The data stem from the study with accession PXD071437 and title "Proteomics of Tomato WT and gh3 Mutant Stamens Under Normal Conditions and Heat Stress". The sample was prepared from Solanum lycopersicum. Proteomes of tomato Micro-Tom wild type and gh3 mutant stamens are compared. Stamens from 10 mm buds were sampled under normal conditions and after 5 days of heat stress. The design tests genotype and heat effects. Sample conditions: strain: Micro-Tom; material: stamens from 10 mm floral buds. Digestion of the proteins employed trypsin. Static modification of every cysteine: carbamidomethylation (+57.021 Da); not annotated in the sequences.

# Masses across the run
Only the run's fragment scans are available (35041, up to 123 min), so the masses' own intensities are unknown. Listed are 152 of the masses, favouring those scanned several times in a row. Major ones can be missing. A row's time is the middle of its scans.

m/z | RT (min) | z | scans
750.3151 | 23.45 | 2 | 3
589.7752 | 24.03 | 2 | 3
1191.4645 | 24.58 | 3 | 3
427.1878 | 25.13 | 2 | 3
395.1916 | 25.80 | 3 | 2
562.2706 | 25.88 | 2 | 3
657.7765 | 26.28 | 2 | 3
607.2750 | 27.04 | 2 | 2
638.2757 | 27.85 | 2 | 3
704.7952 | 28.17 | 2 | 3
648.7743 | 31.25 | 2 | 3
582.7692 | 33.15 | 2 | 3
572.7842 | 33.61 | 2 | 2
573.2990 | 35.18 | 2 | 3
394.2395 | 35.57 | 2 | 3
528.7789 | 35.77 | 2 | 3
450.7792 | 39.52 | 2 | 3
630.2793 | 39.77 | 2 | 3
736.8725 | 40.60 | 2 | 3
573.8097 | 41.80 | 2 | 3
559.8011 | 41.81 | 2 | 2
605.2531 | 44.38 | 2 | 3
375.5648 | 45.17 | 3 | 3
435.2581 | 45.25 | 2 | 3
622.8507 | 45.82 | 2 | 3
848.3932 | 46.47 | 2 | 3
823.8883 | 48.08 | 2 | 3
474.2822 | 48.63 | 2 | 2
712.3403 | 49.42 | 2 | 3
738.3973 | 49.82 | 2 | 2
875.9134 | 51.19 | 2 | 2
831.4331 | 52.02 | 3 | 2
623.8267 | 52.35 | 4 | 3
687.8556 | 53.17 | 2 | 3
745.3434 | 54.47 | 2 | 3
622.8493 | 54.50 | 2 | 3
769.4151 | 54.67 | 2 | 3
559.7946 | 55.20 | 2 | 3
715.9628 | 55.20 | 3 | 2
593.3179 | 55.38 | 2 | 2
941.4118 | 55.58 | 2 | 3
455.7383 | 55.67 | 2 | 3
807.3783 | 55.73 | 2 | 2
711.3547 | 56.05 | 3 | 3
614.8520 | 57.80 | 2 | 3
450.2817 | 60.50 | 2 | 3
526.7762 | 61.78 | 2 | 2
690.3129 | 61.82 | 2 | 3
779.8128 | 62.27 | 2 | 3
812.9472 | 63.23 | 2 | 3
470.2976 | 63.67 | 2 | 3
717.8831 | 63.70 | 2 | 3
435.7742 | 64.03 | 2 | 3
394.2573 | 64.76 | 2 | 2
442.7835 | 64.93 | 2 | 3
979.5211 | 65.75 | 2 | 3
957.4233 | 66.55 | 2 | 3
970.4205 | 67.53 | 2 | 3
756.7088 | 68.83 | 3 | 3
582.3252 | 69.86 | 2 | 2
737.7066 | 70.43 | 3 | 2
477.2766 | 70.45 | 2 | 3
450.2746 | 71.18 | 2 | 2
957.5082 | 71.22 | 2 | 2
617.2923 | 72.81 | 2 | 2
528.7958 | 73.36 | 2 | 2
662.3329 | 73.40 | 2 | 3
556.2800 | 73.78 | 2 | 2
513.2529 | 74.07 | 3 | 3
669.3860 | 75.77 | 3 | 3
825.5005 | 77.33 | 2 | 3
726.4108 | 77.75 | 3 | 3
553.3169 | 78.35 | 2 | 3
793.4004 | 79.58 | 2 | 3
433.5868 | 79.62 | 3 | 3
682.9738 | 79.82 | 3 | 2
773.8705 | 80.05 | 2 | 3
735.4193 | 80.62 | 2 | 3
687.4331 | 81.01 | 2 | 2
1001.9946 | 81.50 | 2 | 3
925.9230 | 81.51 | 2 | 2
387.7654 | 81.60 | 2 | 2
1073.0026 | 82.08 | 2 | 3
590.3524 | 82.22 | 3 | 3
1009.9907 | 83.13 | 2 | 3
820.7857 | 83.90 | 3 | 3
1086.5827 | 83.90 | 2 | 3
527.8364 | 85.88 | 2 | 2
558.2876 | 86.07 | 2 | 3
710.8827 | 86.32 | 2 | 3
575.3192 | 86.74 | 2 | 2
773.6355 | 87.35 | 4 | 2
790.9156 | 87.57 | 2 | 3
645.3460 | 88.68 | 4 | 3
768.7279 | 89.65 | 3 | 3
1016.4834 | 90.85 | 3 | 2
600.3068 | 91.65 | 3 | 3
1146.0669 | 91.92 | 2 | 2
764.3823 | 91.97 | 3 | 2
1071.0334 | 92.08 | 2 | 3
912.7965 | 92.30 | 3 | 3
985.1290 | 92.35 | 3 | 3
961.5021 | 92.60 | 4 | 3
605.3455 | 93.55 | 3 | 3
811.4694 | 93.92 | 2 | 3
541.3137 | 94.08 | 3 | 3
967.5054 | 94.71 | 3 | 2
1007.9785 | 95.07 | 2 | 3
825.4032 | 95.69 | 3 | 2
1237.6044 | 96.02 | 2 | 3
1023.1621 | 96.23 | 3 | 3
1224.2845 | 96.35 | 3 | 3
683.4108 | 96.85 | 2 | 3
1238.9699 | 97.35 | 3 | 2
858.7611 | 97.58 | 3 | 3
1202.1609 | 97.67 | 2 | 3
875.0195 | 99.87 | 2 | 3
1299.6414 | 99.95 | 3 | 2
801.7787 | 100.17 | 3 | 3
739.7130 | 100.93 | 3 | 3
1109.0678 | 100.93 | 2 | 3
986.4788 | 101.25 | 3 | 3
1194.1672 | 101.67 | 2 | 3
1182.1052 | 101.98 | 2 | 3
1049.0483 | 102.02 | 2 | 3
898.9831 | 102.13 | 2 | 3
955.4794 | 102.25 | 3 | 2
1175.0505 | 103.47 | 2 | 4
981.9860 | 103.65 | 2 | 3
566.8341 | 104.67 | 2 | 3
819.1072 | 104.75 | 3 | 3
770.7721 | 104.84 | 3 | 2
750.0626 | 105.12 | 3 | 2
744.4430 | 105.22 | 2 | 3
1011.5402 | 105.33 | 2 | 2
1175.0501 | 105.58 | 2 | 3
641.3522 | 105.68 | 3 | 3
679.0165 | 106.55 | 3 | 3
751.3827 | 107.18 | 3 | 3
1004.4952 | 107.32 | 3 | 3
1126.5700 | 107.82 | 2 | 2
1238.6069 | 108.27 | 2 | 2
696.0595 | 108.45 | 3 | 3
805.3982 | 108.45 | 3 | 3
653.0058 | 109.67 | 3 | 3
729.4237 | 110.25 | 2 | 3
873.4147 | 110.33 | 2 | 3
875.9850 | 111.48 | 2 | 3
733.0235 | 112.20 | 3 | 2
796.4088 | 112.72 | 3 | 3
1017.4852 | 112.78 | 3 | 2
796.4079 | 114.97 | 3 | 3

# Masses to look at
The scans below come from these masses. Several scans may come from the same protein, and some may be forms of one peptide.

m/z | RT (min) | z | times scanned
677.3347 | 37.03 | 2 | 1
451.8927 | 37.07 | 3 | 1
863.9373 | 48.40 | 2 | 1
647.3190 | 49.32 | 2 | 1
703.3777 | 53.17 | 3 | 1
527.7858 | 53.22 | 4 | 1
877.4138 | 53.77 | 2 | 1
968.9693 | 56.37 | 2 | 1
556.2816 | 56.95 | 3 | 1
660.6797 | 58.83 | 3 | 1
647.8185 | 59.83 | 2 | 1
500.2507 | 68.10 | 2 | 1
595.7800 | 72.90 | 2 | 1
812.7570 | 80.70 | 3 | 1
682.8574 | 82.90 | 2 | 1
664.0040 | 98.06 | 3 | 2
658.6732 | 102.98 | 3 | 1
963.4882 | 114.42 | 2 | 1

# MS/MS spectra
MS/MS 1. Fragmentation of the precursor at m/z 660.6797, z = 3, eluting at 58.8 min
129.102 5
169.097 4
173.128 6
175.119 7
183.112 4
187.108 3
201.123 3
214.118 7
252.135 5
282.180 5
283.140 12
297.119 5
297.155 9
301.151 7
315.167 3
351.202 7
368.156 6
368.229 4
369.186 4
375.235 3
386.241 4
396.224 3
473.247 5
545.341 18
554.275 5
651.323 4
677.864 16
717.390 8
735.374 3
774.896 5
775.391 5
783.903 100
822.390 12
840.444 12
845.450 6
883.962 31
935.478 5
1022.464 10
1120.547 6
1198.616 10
Ranking:
* GGVSLPDRPGAGAGAGDGILSR | 0.99
From: Uncharacterized protein (LOC101262117, A0A3Q7HJ91)
Peak identities:
129.102 5 ?
169.097 4 int(VS-18)
173.128 6 int(SL-28)
175.119 7 y1
183.112 4 int(SL-18)
187.108 3 int(VS)
201.123 3 int(SL)
214.118 7 b3
252.135 5 ?
282.180 5 ?
283.140 12 b4-18
297.119 5 ?
297.155 9 ?
301.151 7 b4
315.167 3 ?
351.202 7 ?
368.156 6 ?
368.229 4 ?
369.186 4 int(PDR)
375.235 3 y3
386.241 4 ?
396.224 3 b5-18
473.247 5 ?
545.341 18 y5
554.275 5 ?
651.323 4 ?
677.864 16 y15^2
717.390 8 y7
735.374 3 y16^2
774.896 5 y17-18^2
775.391 5 y17-17^2
783.903 100 y17^2
822.390 12 ?
840.444 12 y18^2
845.450 6 y9
883.962 31 y19^2
935.478 5 ?
1022.464 10 ?
1120.547 6 ?
1198.616 10 y14

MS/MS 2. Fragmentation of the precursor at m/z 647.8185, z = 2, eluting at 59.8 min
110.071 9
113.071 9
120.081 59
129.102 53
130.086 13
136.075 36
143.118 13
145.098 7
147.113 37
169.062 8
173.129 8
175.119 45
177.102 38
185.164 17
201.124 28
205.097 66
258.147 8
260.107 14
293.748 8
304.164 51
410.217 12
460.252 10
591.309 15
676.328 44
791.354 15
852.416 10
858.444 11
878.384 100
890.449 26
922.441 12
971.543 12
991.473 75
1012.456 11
Ranking:
* GFVISDSEGIDR | 0.99
From: Beta-glucosidase (A0A3Q7GRN1)
Peak identities:
110.071 9 ?
113.071 9 ?
120.081 59 imm F
129.102 53 ?
130.086 13 ?
136.075 36 ?
143.118 13 ?
145.098 7 ?
147.113 37 ?
169.062 8 ?
173.129 8 int(IS-28)
175.119 45 y1
177.102 38 a2
185.164 17 ?
201.124 28 int(IS)
205.097 66 b2
258.147 8 ?
260.107 14 ?
293.748 8 ?
304.164 51 b3
410.217 12 ?
460.252 10 y4
591.309 15 ?
676.328 44 y6
791.354 15 y7
852.416 10 ?
858.444 11 ?
878.384 100 y8
890.449 26 ?
922.441 12 ?
971.543 12 ?
991.473 75 y9
1012.456 11 ?

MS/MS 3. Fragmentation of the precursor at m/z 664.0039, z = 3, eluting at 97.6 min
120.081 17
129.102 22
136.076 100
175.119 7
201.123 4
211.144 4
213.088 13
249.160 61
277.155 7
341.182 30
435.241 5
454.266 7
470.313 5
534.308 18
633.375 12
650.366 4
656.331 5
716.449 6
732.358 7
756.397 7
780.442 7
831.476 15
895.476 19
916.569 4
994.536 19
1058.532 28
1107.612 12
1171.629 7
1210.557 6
Ranking:
* YLSDPDKIYDFVVM[+15.9949]LR | 0.99
From: glutathione transferase (A0A3Q7HGQ5)
Peak identities:
120.081 17 imm F
129.102 22 ?
136.076 100 imm Y
175.119 7 y1
201.123 4 int(LS)
211.144 4 ?
213.088 13 int(DP)
249.160 61 a2
277.155 7 b2
341.182 30 int(PDK)
435.241 5 y3
454.266 7 int(PDKI)
470.313 5 y4-64
534.308 18 y4
633.375 12 y5
650.366 4 y10^2
656.331 5 ?
716.449 6 y6-64
732.358 7 int(PDKIYD)
756.397 7 y12^2
780.442 7 y6
831.476 15 y7-64
895.476 19 y7
916.569 4 ?
994.536 19 y8-64
1058.532 28 y8
1107.612 12 ?
1171.629 7 y9
1210.557 6 b10

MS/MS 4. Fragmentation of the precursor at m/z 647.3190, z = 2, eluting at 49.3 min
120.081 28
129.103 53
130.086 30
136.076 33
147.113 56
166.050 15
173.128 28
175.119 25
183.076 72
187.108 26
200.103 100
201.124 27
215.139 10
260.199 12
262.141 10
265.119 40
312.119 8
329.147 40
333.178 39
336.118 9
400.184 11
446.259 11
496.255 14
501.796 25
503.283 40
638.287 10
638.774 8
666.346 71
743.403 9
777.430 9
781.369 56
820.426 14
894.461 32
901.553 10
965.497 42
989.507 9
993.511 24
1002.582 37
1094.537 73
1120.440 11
Ranking:
* AQEAIDYGLADK | 0.99
From: ATP-dependent Clp protease proteolytic subunit (LOC101256043, A0A3Q7IFL7)
Peak identities:
120.081 28 ?
129.103 53 y1-18
130.086 30 y1-17
136.076 33 imm Y
147.113 56 y1
166.050 15 ?
173.128 28 ?
175.119 25 ?
183.076 72 b2-17
187.108 26 ?
200.103 100 b2
201.124 27 ?
215.139 10 ?
260.199 12 ?
262.141 10 y2
265.119 40 ?
312.119 8 b3-17
329.147 40 b3
333.178 39 y3
336.118 9 int(DYG)
400.184 11 b4
446.259 11 y4
496.255 14 ?
501.796 25 ?
503.283 40 y5
638.287 10 ?
638.774 8 ?
666.346 71 y6
743.403 9 ?
777.430 9 ?
781.369 56 y7
820.426 14 ?
894.461 32 y8
901.553 10 ?
965.497 42 y9
989.507 9 ?
993.511 24 ?
1002.582 37 ?
1094.537 73 y10
1120.440 11 ?

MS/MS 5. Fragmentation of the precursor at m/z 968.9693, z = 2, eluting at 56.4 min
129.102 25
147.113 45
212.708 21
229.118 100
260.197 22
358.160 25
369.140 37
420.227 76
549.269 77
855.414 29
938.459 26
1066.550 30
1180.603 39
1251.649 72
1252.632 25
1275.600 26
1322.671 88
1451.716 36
Ranking:
* VEEQEAANKEFIECLK | 0.99
From: glutathione transferase (A0A3Q7HGQ5)
Peak identities:
129.102 25 y1-18
147.113 45 y1
212.708 21 ?
229.118 100 b2
260.197 22 y2
358.160 25 b3
369.140 37 ?
420.227 76 y3
549.269 77 y4
855.414 29 ?
938.459 26 y7
1066.550 30 y8
1180.603 39 y9
1251.649 72 y10
1252.632 25 ?
1275.600 26 ?
1322.671 88 y11
1451.716 36 y12

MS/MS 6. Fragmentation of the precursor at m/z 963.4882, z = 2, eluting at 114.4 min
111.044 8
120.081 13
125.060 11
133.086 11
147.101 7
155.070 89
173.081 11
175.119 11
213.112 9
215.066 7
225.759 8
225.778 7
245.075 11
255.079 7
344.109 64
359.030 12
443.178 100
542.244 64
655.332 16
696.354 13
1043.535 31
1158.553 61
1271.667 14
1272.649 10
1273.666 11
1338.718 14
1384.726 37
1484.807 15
Ranking:
* [+42.0106]-GDEVVLLDTFVSVFGMR | 0.99
From: a variant or close relative of glutathione transferase (A0A3Q7HGQ5)
Peak identities:
111.044 8 ?
120.081 13 imm F
125.060 11 ?
133.086 11 ?
147.101 7 ?
155.070 89 ?
173.081 11 ?
175.119 11 y1
213.112 9 ?
215.066 7 b2
225.759 8 ?
225.778 7 ?
245.075 11 int(DE)
255.079 7 ?
344.109 64 b3
359.030 12 ?
443.178 100 b4
542.244 64 b5
655.332 16 b6
696.354 13 y6
1043.535 31 y9
1158.553 61 y10
1271.667 14 y11
1272.649 10 ?
1273.666 11 ?
1338.718 14 ?
1384.726 37 y12
1484.807 15 ?

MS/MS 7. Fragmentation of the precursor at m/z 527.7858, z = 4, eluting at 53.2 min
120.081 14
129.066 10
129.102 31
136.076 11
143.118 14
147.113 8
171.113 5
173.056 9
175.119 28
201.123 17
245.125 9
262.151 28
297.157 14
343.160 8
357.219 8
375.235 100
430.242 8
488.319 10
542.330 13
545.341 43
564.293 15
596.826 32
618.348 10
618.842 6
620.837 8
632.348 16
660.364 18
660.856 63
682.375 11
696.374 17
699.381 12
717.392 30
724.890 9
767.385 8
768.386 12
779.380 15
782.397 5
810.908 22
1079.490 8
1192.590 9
Relative to scan 1, the neutral mass is about 128.10 Da heavier. Shared peaks include scan 1's y1, y3, y5 and y7.
Ranking:
* KGGVSLPDRPGAGAGAGDGILSR | 0.99
From: Uncharacterized protein (LOC101262117, A0A3Q7HJ91)
Peak identities:
120.081 14 ?
129.066 10 int(GA)
129.102 31 ?
136.076 11 ?
143.118 14 int(GI-28)
147.113 8 ?
171.113 5 int(GI)
173.056 9 int(GD)
175.119 28 y1
201.123 17 int(SL)
245.125 9 y2-17
262.151 28 y2
297.157 14 ?
343.160 8 int(GDGI)
357.219 8 ?
375.235 100 y3
430.242 8 ?
488.319 10 y4
542.330 13 b6
545.341 43 y5
564.293 15 ?
596.826 32 b13^2
618.348 10 ?
618.842 6 ?
620.837 8 ?
632.348 16 b14^2
660.364 18 y6
660.856 63 b15^2
682.375 11 ?
696.374 17 b16^2
699.381 12 y7-18
717.392 30 y7
724.890 9 b17^2
767.385 8 ?
768.386 12 ?
779.380 15 ?
782.397 5 b18^2
810.908 22 b19^2
1079.490 8 ?
1192.590 9 ?

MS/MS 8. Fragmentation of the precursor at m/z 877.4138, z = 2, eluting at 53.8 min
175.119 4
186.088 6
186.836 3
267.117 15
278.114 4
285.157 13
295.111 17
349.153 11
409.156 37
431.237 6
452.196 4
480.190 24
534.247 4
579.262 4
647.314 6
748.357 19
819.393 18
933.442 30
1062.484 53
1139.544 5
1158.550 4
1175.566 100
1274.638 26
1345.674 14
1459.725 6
Ranking:
* VGSSMEVESRLEM[+15.9949]AGR | 0.20
* VGSSM[+15.9949]EVESRLEMAGR | 0.10
From: Uncharacterized protein (LOC101253920, A0A3Q7IR07), if the peptide is right
Peak identities (first sequence):
175.119 4 y1
186.088 6 ?
186.836 3 ?
267.117 15 ?
278.114 4 ?
285.157 13 ?
295.111 17 ?
349.153 11 ?
409.156 37 ?
431.237 6 ?
452.196 4 ?
480.190 24 ?
534.247 4 ?
579.262 4 y5
647.314 6 ?
748.357 19 ?
819.393 18 ?
933.442 30 ?
1062.484 53 b10
1139.544 5 ?
1158.550 4 b11-17
1175.566 100 b11
1274.638 26 y11-18
1345.674 14 ?
1459.725 6 ?

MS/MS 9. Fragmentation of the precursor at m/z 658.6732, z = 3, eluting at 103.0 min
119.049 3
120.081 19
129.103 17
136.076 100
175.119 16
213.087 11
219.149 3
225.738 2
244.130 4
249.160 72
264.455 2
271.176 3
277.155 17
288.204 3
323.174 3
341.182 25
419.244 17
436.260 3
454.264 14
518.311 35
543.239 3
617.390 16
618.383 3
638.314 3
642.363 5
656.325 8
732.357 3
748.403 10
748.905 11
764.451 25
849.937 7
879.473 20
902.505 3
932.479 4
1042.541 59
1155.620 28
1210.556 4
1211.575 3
Compared with scan 3, the neutral mass is about 15.99 Da lighter. The peaks in common include scan 3's b2, b10 and y1. Shifted by that mass: scan 3's y3 to 419.24, y4 to 518.31, y6 to 764.45, y7 to 879.47, y8 to 1042.54.
Ranking:
* YLSDPDKIYDFVVMLR | 0.99
From: glutathione transferase (A0A3Q7HGQ5)
Peak identities:
119.049 3 ?
120.081 19 imm F
129.103 17 ?
136.076 100 imm Y
175.119 16 y1
213.087 11 int(DP)
219.149 3 ?
225.738 2 ?
244.130 4 int(DK)
249.160 72 a2
264.455 2 ?
271.176 3 y2-17
277.155 17 b2
288.204 3 y2
323.174 3 ?
341.182 25 int(PDK)
419.244 17 y3
436.260 3 ?
454.264 14 int(PDKI)
518.311 35 y4
543.239 3 ?
617.390 16 ?
618.383 3 ?
638.314 3 ?
642.363 5 y10^2
656.325 8 ?
732.357 3 int(PDKIYD)
748.403 10 y12^2
748.905 11 y12^2 isotope
764.451 25 y6
849.937 7 ?
879.473 20 y7
902.505 3 ?
932.479 4 b8
1042.541 59 y8
1155.620 28 y9
1210.556 4 b10
1211.575 3 ?

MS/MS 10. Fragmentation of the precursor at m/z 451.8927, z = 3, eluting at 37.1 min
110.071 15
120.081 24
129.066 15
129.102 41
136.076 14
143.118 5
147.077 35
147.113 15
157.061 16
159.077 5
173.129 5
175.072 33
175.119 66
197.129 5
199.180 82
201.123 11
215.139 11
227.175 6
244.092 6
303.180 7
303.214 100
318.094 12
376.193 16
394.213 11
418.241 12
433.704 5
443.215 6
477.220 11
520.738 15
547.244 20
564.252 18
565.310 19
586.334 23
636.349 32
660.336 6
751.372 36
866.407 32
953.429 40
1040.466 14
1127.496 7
Ranking:
* IISSSDDAFDKR | 0.99
From: ATP-dependent Clp protease proteolytic subunit (LOC101256043, A0A3Q7IFL7)
Peak identities:
110.071 15 ?
120.081 24 imm F
129.066 15 ?
129.102 41 ?
136.076 14 ?
143.118 5 ?
147.077 35 int(SS-28)
147.113 15 ?
157.061 16 int(SS-18)
159.077 5 ?
173.129 5 int(IS-28)
175.072 33 int(SS)
175.119 66 y1
197.129 5 ?
199.180 82 a2
201.123 11 int(IS)
215.139 11 ?
227.175 6 b2
244.092 6 ?
303.180 7 ?
303.214 100 y2
318.094 12 int(SDD)
376.193 16 y6^2
394.213 11 ?
418.241 12 y3
433.704 5 y7^2
443.215 6 ?
477.220 11 y8^2
520.738 15 y9^2
547.244 20 ?
564.252 18 y10^2
565.310 19 y4
586.334 23 ?
636.349 32 y5
660.336 6 ?
751.372 36 y6
866.407 32 y7
953.429 40 y8
1040.466 14 y9
1127.496 7 y10

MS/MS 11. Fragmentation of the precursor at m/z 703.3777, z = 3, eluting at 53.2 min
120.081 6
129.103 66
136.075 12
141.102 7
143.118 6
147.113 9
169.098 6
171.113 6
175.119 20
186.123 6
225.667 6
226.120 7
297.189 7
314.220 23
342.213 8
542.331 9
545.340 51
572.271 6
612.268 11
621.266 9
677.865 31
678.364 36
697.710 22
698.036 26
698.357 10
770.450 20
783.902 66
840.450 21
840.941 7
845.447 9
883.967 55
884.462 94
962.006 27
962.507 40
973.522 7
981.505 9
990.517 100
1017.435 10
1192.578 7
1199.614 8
Same neutral mass as scan 7, at another charge and at about the same time. The peaks in common include that scan's b6, y1 and y5.
Ranking:
* KGGVSLPDRPGAGAGAGDGILSR | 0.90
From: Uncharacterized protein (LOC101262117, A0A3Q7HJ91)
Peak identities:
120.081 6 ?
129.103 66 ?
136.075 12 ?
141.102 7 ?
143.118 6 int(GI-28)
147.113 9 ?
169.098 6 b2-17
171.113 6 int(GI)
175.119 20 y1
186.123 6 b2
225.667 6 ?
226.120 7 b3-17
297.189 7 ?
314.220 23 a4
342.213 8 b4
542.331 9 b6
545.340 51 y5
572.271 6 ?
612.268 11 ?
621.266 9 ?
677.865 31 y15^2
678.364 36 y15^2 isotope
697.710 22 precursor-17^3
698.036 26 ?
698.357 10 ?
770.450 20 ?
783.902 66 y17^2
840.450 21 y18^2
840.941 7 ?
845.447 9 y9
883.967 55 y19^2
884.462 94 y19^2 isotope
962.006 27 y21^2
962.507 40 y21^2 isotope
973.522 7 ?
981.505 9 y22-18^2
990.517 100 y22^2
1017.435 10 ?
1192.578 7 ?
1199.614 8 ?

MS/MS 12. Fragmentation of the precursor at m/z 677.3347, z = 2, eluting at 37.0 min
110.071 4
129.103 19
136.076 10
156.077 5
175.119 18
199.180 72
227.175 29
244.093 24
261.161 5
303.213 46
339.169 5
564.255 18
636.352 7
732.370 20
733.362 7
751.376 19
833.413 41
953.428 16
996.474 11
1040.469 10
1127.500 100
Same neutral mass as scan 10, at another charge and at about the same time. The peaks in common include that scan's y1, y2, y5, y6, y8, y9, y10 and y10^2.
Ranking:
* IISSSDDAFDKR | 0.99
From: ATP-dependent Clp protease proteolytic subunit (LOC101256043, A0A3Q7IFL7)
Peak identities:
110.071 4 ?
129.103 19 ?
136.076 10 ?
156.077 5 ?
175.119 18 y1
199.180 72 a2
227.175 29 b2
244.093 24 ?
261.161 5 ?
303.213 46 y2
339.169 5 ?
564.255 18 y10^2
636.352 7 y5
732.370 20 ?
733.362 7 y6-18
751.376 19 y6
833.413 41 ?
953.428 16 y8
996.474 11 ?
1040.469 10 y9
1127.500 100 y10

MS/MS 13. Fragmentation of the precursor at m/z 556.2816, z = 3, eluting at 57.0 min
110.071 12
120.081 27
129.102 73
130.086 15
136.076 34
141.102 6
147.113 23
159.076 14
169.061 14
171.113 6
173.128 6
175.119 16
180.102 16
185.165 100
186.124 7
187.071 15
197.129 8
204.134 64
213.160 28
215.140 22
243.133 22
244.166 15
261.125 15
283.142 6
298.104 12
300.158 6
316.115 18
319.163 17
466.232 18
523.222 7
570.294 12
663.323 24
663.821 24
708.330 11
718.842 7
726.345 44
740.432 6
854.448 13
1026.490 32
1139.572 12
Ranking:
* VLEGELGDKPYFDGK | 0.99
From: glutathione transferase (A0A3Q7HGQ5)
Peak identities:
110.071 12 ?
120.081 27 imm F
129.102 73 y1-18
130.086 15 y1-17
136.076 34 imm Y
141.102 6 ?
147.113 23 y1
159.076 14 int(EG-28)
169.061 14 int(EG-18)
171.113 6 int(LG)
173.128 6 ?
175.119 16 ?
180.102 16 ?
185.165 100 a2
186.124 7 y2-18
187.071 15 int(EG)
197.129 8 ?
204.134 64 y2
213.160 28 b2
215.140 22 int(LE-28)
243.133 22 int(LE)
244.166 15 ?
261.125 15 int(PY)
283.142 6 ?
298.104 12 int(EGE-18)
300.158 6 int(LEG)
316.115 18 int(EGE)
319.163 17 y3
466.232 18 y4
523.222 7 int(PYFD)
570.294 12 y10^2
663.323 24 y12^2
663.821 24 y12^2 isotope
708.330 11 y6-18
718.842 7 y13-18^2
726.345 44 y6
740.432 6 ?
854.448 13 y7
1026.490 32 y9
1139.572 12 y10

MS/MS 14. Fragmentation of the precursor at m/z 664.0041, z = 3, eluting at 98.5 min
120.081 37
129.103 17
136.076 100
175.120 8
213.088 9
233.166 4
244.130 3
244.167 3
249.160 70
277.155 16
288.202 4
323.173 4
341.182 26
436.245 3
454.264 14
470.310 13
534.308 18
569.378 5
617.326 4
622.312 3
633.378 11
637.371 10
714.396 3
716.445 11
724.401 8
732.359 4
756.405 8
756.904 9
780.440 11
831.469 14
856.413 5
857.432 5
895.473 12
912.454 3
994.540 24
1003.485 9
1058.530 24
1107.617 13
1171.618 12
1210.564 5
The same precursor as scan 3. Recurring here: that scan's y1, y4, y5, y6, y7, y8, y9 and y12^2.
Ranking:
* YLSDPDKIYDFVVM[+15.9949]LR | 0.99
From: glutathione transferase (A0A3Q7HGQ5)
Peak identities:
120.081 37 imm F
129.103 17 ?
136.076 100 imm Y
175.120 8 y1
213.088 9 int(DP)
233.166 4 ?
244.130 3 int(DK)
244.167 3 ?
249.160 70 a2
277.155 16 b2
288.202 4 y2
323.173 4 ?
341.182 26 int(PDK)
436.245 3 ?
454.264 14 int(PDKI)
470.310 13 y4-64
534.308 18 y4
569.378 5 y5-64
617.326 4 ?
622.312 3 ?
633.378 11 y5
637.371 10 ?
714.396 3 ?
716.445 11 y6-64
724.401 8 y12-64^2
732.359 4 int(PDKIYD)
756.405 8 y12^2
756.904 9 y12^2 isotope
780.440 11 y6
831.469 14 y7-64
856.413 5 ?
857.432 5 y14^2
895.473 12 y7
912.454 3 ?
994.540 24 y8-64
1003.485 9 ?
1058.530 24 y8
1107.617 13 y9-64
1171.618 12 y9
1210.564 5 b10

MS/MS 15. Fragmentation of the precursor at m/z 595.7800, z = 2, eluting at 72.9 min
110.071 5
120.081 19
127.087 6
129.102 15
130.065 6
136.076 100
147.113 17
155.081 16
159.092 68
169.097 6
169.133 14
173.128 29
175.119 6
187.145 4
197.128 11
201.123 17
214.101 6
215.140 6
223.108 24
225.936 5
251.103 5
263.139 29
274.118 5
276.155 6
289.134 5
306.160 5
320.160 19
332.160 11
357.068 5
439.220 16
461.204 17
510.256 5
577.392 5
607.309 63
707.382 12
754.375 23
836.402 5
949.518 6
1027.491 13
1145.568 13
Ranking:
* YSWFPAYEK | 0.99
From: glutathione transferase (A0A3Q7HGQ5)
Peak identities:
110.071 5 ?
120.081 19 imm F
127.087 6 ?
129.102 15 y1-18
130.065 6 ?
136.076 100 imm Y
147.113 17 y1
155.081 16 ?
159.092 68 imm W
169.097 6 int(PA)
169.133 14 ?
173.128 29 ?
175.119 6 ?
187.145 4 ?
197.128 11 ?
201.123 17 ?
214.101 6 ?
215.140 6 ?
223.108 24 a2
225.936 5 ?
251.103 5 b2
263.139 29 ?
274.118 5 int(SW)
276.155 6 y2
289.134 5 ?
306.160 5 ?
320.160 19 ?
332.160 11 int(PAY)
357.068 5 ?
439.220 16 y3
461.204 17 int(PAYE)
510.256 5 y4
577.392 5 ?
607.309 63 y5
707.382 12 ?
754.375 23 y6
836.402 5 ?
949.518 6 ?
1027.491 13 y8
1145.568 13 ?

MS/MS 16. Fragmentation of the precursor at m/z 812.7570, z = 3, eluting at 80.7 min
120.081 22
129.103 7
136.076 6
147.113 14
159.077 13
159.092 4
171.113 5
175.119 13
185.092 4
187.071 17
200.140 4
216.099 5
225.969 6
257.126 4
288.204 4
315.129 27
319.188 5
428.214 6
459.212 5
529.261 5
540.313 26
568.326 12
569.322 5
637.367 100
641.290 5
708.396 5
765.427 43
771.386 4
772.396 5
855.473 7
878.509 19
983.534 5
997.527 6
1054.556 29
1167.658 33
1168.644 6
Ranking:
* DAQLTELEMQQASLLGAPPPAGAK | 0.90
From: Uncharacterized protein (LOC101262117, A0A3Q7HJ91)
Peak identities:
120.081 22 ?
129.103 7 y1-18
136.076 6 ?
147.113 14 y1
159.077 13 a2
159.092 4 ?
171.113 5 int(LG)
175.119 13 ?
185.092 4 ?
187.071 17 b2
200.140 4 y2-18
216.099 5 ?
225.969 6 ?
257.126 4 int(QQ)
288.204 4 ?
315.129 27 b3
319.188 5 y7^2
428.214 6 b4
459.212 5 ?
529.261 5 b5
540.313 26 y6
568.326 12 ?
569.322 5 ?
637.367 100 y7
641.290 5 ?
708.396 5 y8
765.427 43 y9
771.386 4 b7
772.396 5 ?
855.473 7 ?
878.509 19 y10
983.534 5 ?
997.527 6 ?
1054.556 29 ?
1167.658 33 ?
1168.644 6 ?

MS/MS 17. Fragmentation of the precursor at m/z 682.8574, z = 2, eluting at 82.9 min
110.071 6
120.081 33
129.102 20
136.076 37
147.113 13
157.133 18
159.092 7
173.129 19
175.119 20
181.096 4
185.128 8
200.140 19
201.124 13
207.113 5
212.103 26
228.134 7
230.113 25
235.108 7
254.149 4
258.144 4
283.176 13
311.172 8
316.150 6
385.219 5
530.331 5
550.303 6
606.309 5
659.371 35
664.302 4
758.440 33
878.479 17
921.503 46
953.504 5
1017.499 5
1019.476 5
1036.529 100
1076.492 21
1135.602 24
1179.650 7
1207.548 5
Ranking:
* GATVDYVEELIR | 0.99
From: Core domain-containing protein (LOC101247165, A0A3Q7ENZ6)
Peak identities:
110.071 6 ?
120.081 33 ?
129.102 20 ?
136.076 37 imm Y
147.113 13 ?
157.133 18 ?
159.092 7 ?
173.129 19 int(TV-28)
175.119 20 y1
181.096 4 ?
185.128 8 ?
200.140 19 ?
201.124 13 int(TV)
207.113 5 ?
212.103 26 b3-18
228.134 7 ?
230.113 25 b3
235.108 7 ?
254.149 4 ?
258.144 4 ?
283.176 13 ?
311.172 8 b4-18
316.150 6 int(TVD)
385.219 5 ?
530.331 5 y4
550.303 6 ?
606.309 5 ?
659.371 35 y5
664.302 4 ?
758.440 33 y6
878.479 17 ?
921.503 46 y7
953.504 5 ?
1017.499 5 ?
1019.476 5 ?
1036.529 100 y8
1076.492 21 ?
1135.602 24 y9
1179.650 7 ?
1207.548 5 ?

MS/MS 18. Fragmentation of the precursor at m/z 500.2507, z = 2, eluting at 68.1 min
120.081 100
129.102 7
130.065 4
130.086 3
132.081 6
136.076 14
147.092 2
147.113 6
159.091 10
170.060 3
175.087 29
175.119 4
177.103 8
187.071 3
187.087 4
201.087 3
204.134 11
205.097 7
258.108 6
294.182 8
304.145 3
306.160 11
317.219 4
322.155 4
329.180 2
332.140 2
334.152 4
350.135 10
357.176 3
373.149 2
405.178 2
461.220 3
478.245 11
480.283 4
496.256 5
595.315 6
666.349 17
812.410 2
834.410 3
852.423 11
Ranking:
* FWADYIGK | 0.99
From: glutathione transferase (A0A3Q7HGQ5)
Peak identities:
120.081 100 imm F
129.102 7 y1-18
130.065 4 ?
130.086 3 y1-17
132.081 6 ?
136.076 14 imm Y
147.092 2 ?
147.113 6 y1
159.091 10 imm W
170.060 3 ?
175.087 29 ?
175.119 4 ?
177.103 8 ?
187.071 3 int(AD)
187.087 4 ?
201.087 3 ?
204.134 11 y2
205.097 7 ?
258.108 6 ?
294.182 8 ?
304.145 3 ?
306.160 11 a2
317.219 4 y3
322.155 4 ?
329.180 2 ?
332.140 2 ?
334.152 4 b2
350.135 10 int(ADY)
357.176 3 ?
373.149 2 int(WAD)
405.178 2 ?
461.220 3 ?
478.245 11 ?
480.283 4 y4
496.256 5 ?
595.315 6 y5
666.349 17 y6
812.410 2 ?
834.410 3 y7-18
852.423 11 y7

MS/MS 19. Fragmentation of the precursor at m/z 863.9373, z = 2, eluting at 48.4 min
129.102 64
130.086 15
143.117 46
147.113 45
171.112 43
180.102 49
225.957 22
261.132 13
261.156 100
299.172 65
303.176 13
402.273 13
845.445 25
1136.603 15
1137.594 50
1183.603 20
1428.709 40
Ranking:
* GIQYEYKEENLVNK | 0.90
From: glutathione transferase (A0A3Q7HGQ5)
Peak identities:
129.102 64 y1-18
130.086 15 y1-17
143.117 46 a2
147.113 45 y1
171.112 43 b2
180.102 49 ?
225.957 22 ?
261.132 13 ?
261.156 100 y2
299.172 65 b3
303.176 13 ?
402.273 13 ?
845.445 25 y7
1136.603 15 y9
1137.594 50 ?
1183.603 20 ?
1428.709 40 y11

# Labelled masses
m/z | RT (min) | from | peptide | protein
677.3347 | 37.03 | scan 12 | IISSSDDAFDKR | ATP-dependent Clp protease proteolytic subunit (A0A3Q7IFL7)
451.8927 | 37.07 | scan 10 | IISSSDDAFDKR | ATP-dependent Clp protease proteolytic subunit (A0A3Q7IFL7)
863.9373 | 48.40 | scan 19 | GIQYEYKEENLVNK | glutathione transferase (A0A3Q7HGQ5)
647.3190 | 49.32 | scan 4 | AQEAIDYGLADK | ATP-dependent Clp protease proteolytic subunit (A0A3Q7IFL7)
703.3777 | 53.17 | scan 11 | KGGVSLPDRPGAGAGAGDGILSR | Uncharacterized protein (A0A3Q7HJ91)
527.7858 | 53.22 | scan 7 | KGGVSLPDRPGAGAGAGDGILSR | Uncharacterized protein (A0A3Q7HJ91)
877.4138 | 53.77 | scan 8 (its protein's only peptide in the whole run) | VGSSMEVESRLEM[+15.9949]AGR (only a guess) | Uncharacterized protein (A0A3Q7IR07), if the peptide is right (rests on one peptide)
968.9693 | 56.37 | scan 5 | VEEQEAANKEFIECLK | glutathione transferase (A0A3Q7HGQ5)
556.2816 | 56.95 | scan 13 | VLEGELGDKPYFDGK | glutathione transferase (A0A3Q7HGQ5)
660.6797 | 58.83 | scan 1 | GGVSLPDRPGAGAGAGDGILSR | Uncharacterized protein (A0A3Q7HJ91)
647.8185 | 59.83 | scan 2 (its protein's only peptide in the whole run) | GFVISDSEGIDR | Beta-glucosidase (A0A3Q7GRN1) (rests on one peptide)
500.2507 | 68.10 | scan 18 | FWADYIGK | glutathione transferase (A0A3Q7HGQ5)
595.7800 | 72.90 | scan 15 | YSWFPAYEK | glutathione transferase (A0A3Q7HGQ5)
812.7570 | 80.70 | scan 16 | DAQLTELEMQQASLLGAPPPAGAK | Uncharacterized protein (A0A3Q7HJ91)
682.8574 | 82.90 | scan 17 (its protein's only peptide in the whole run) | GATVDYVEELIR | Core domain-containing protein (A0A3Q7ENZ6) (rests on one peptide)
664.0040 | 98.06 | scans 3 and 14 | YLSDPDKIYDFVVM[+15.9949]LR | glutathione transferase (A0A3Q7HGQ5)
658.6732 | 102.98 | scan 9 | YLSDPDKIYDFVVMLR | glutathione transferase (A0A3Q7HGQ5)
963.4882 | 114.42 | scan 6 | [+42.0106]-GDEVVLLDTFVSVFGMR | a variant or close relative of glutathione transferase (A0A3Q7HGQ5)

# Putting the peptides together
- Scans 1, 7, 11 and 16: 3 peptides of Uncharacterized protein (LOC101262117, A0A3Q7HJ91). These scans cover residues 5-27 and 84-107 of its 107 residues.
- Scans 3, 5, 6, 9, 13, 14, 15, 18 and 19: 7 peptides of glutathione transferase (A0A3Q7HGQ5) or of its close relatives.
- Scans 4, 10 and 12: 2 peptides of ATP-dependent Clp protease proteolytic subunit (LOC101256043, A0A3Q7IFL7). These scans cover residues 337-360 of its 384 residues.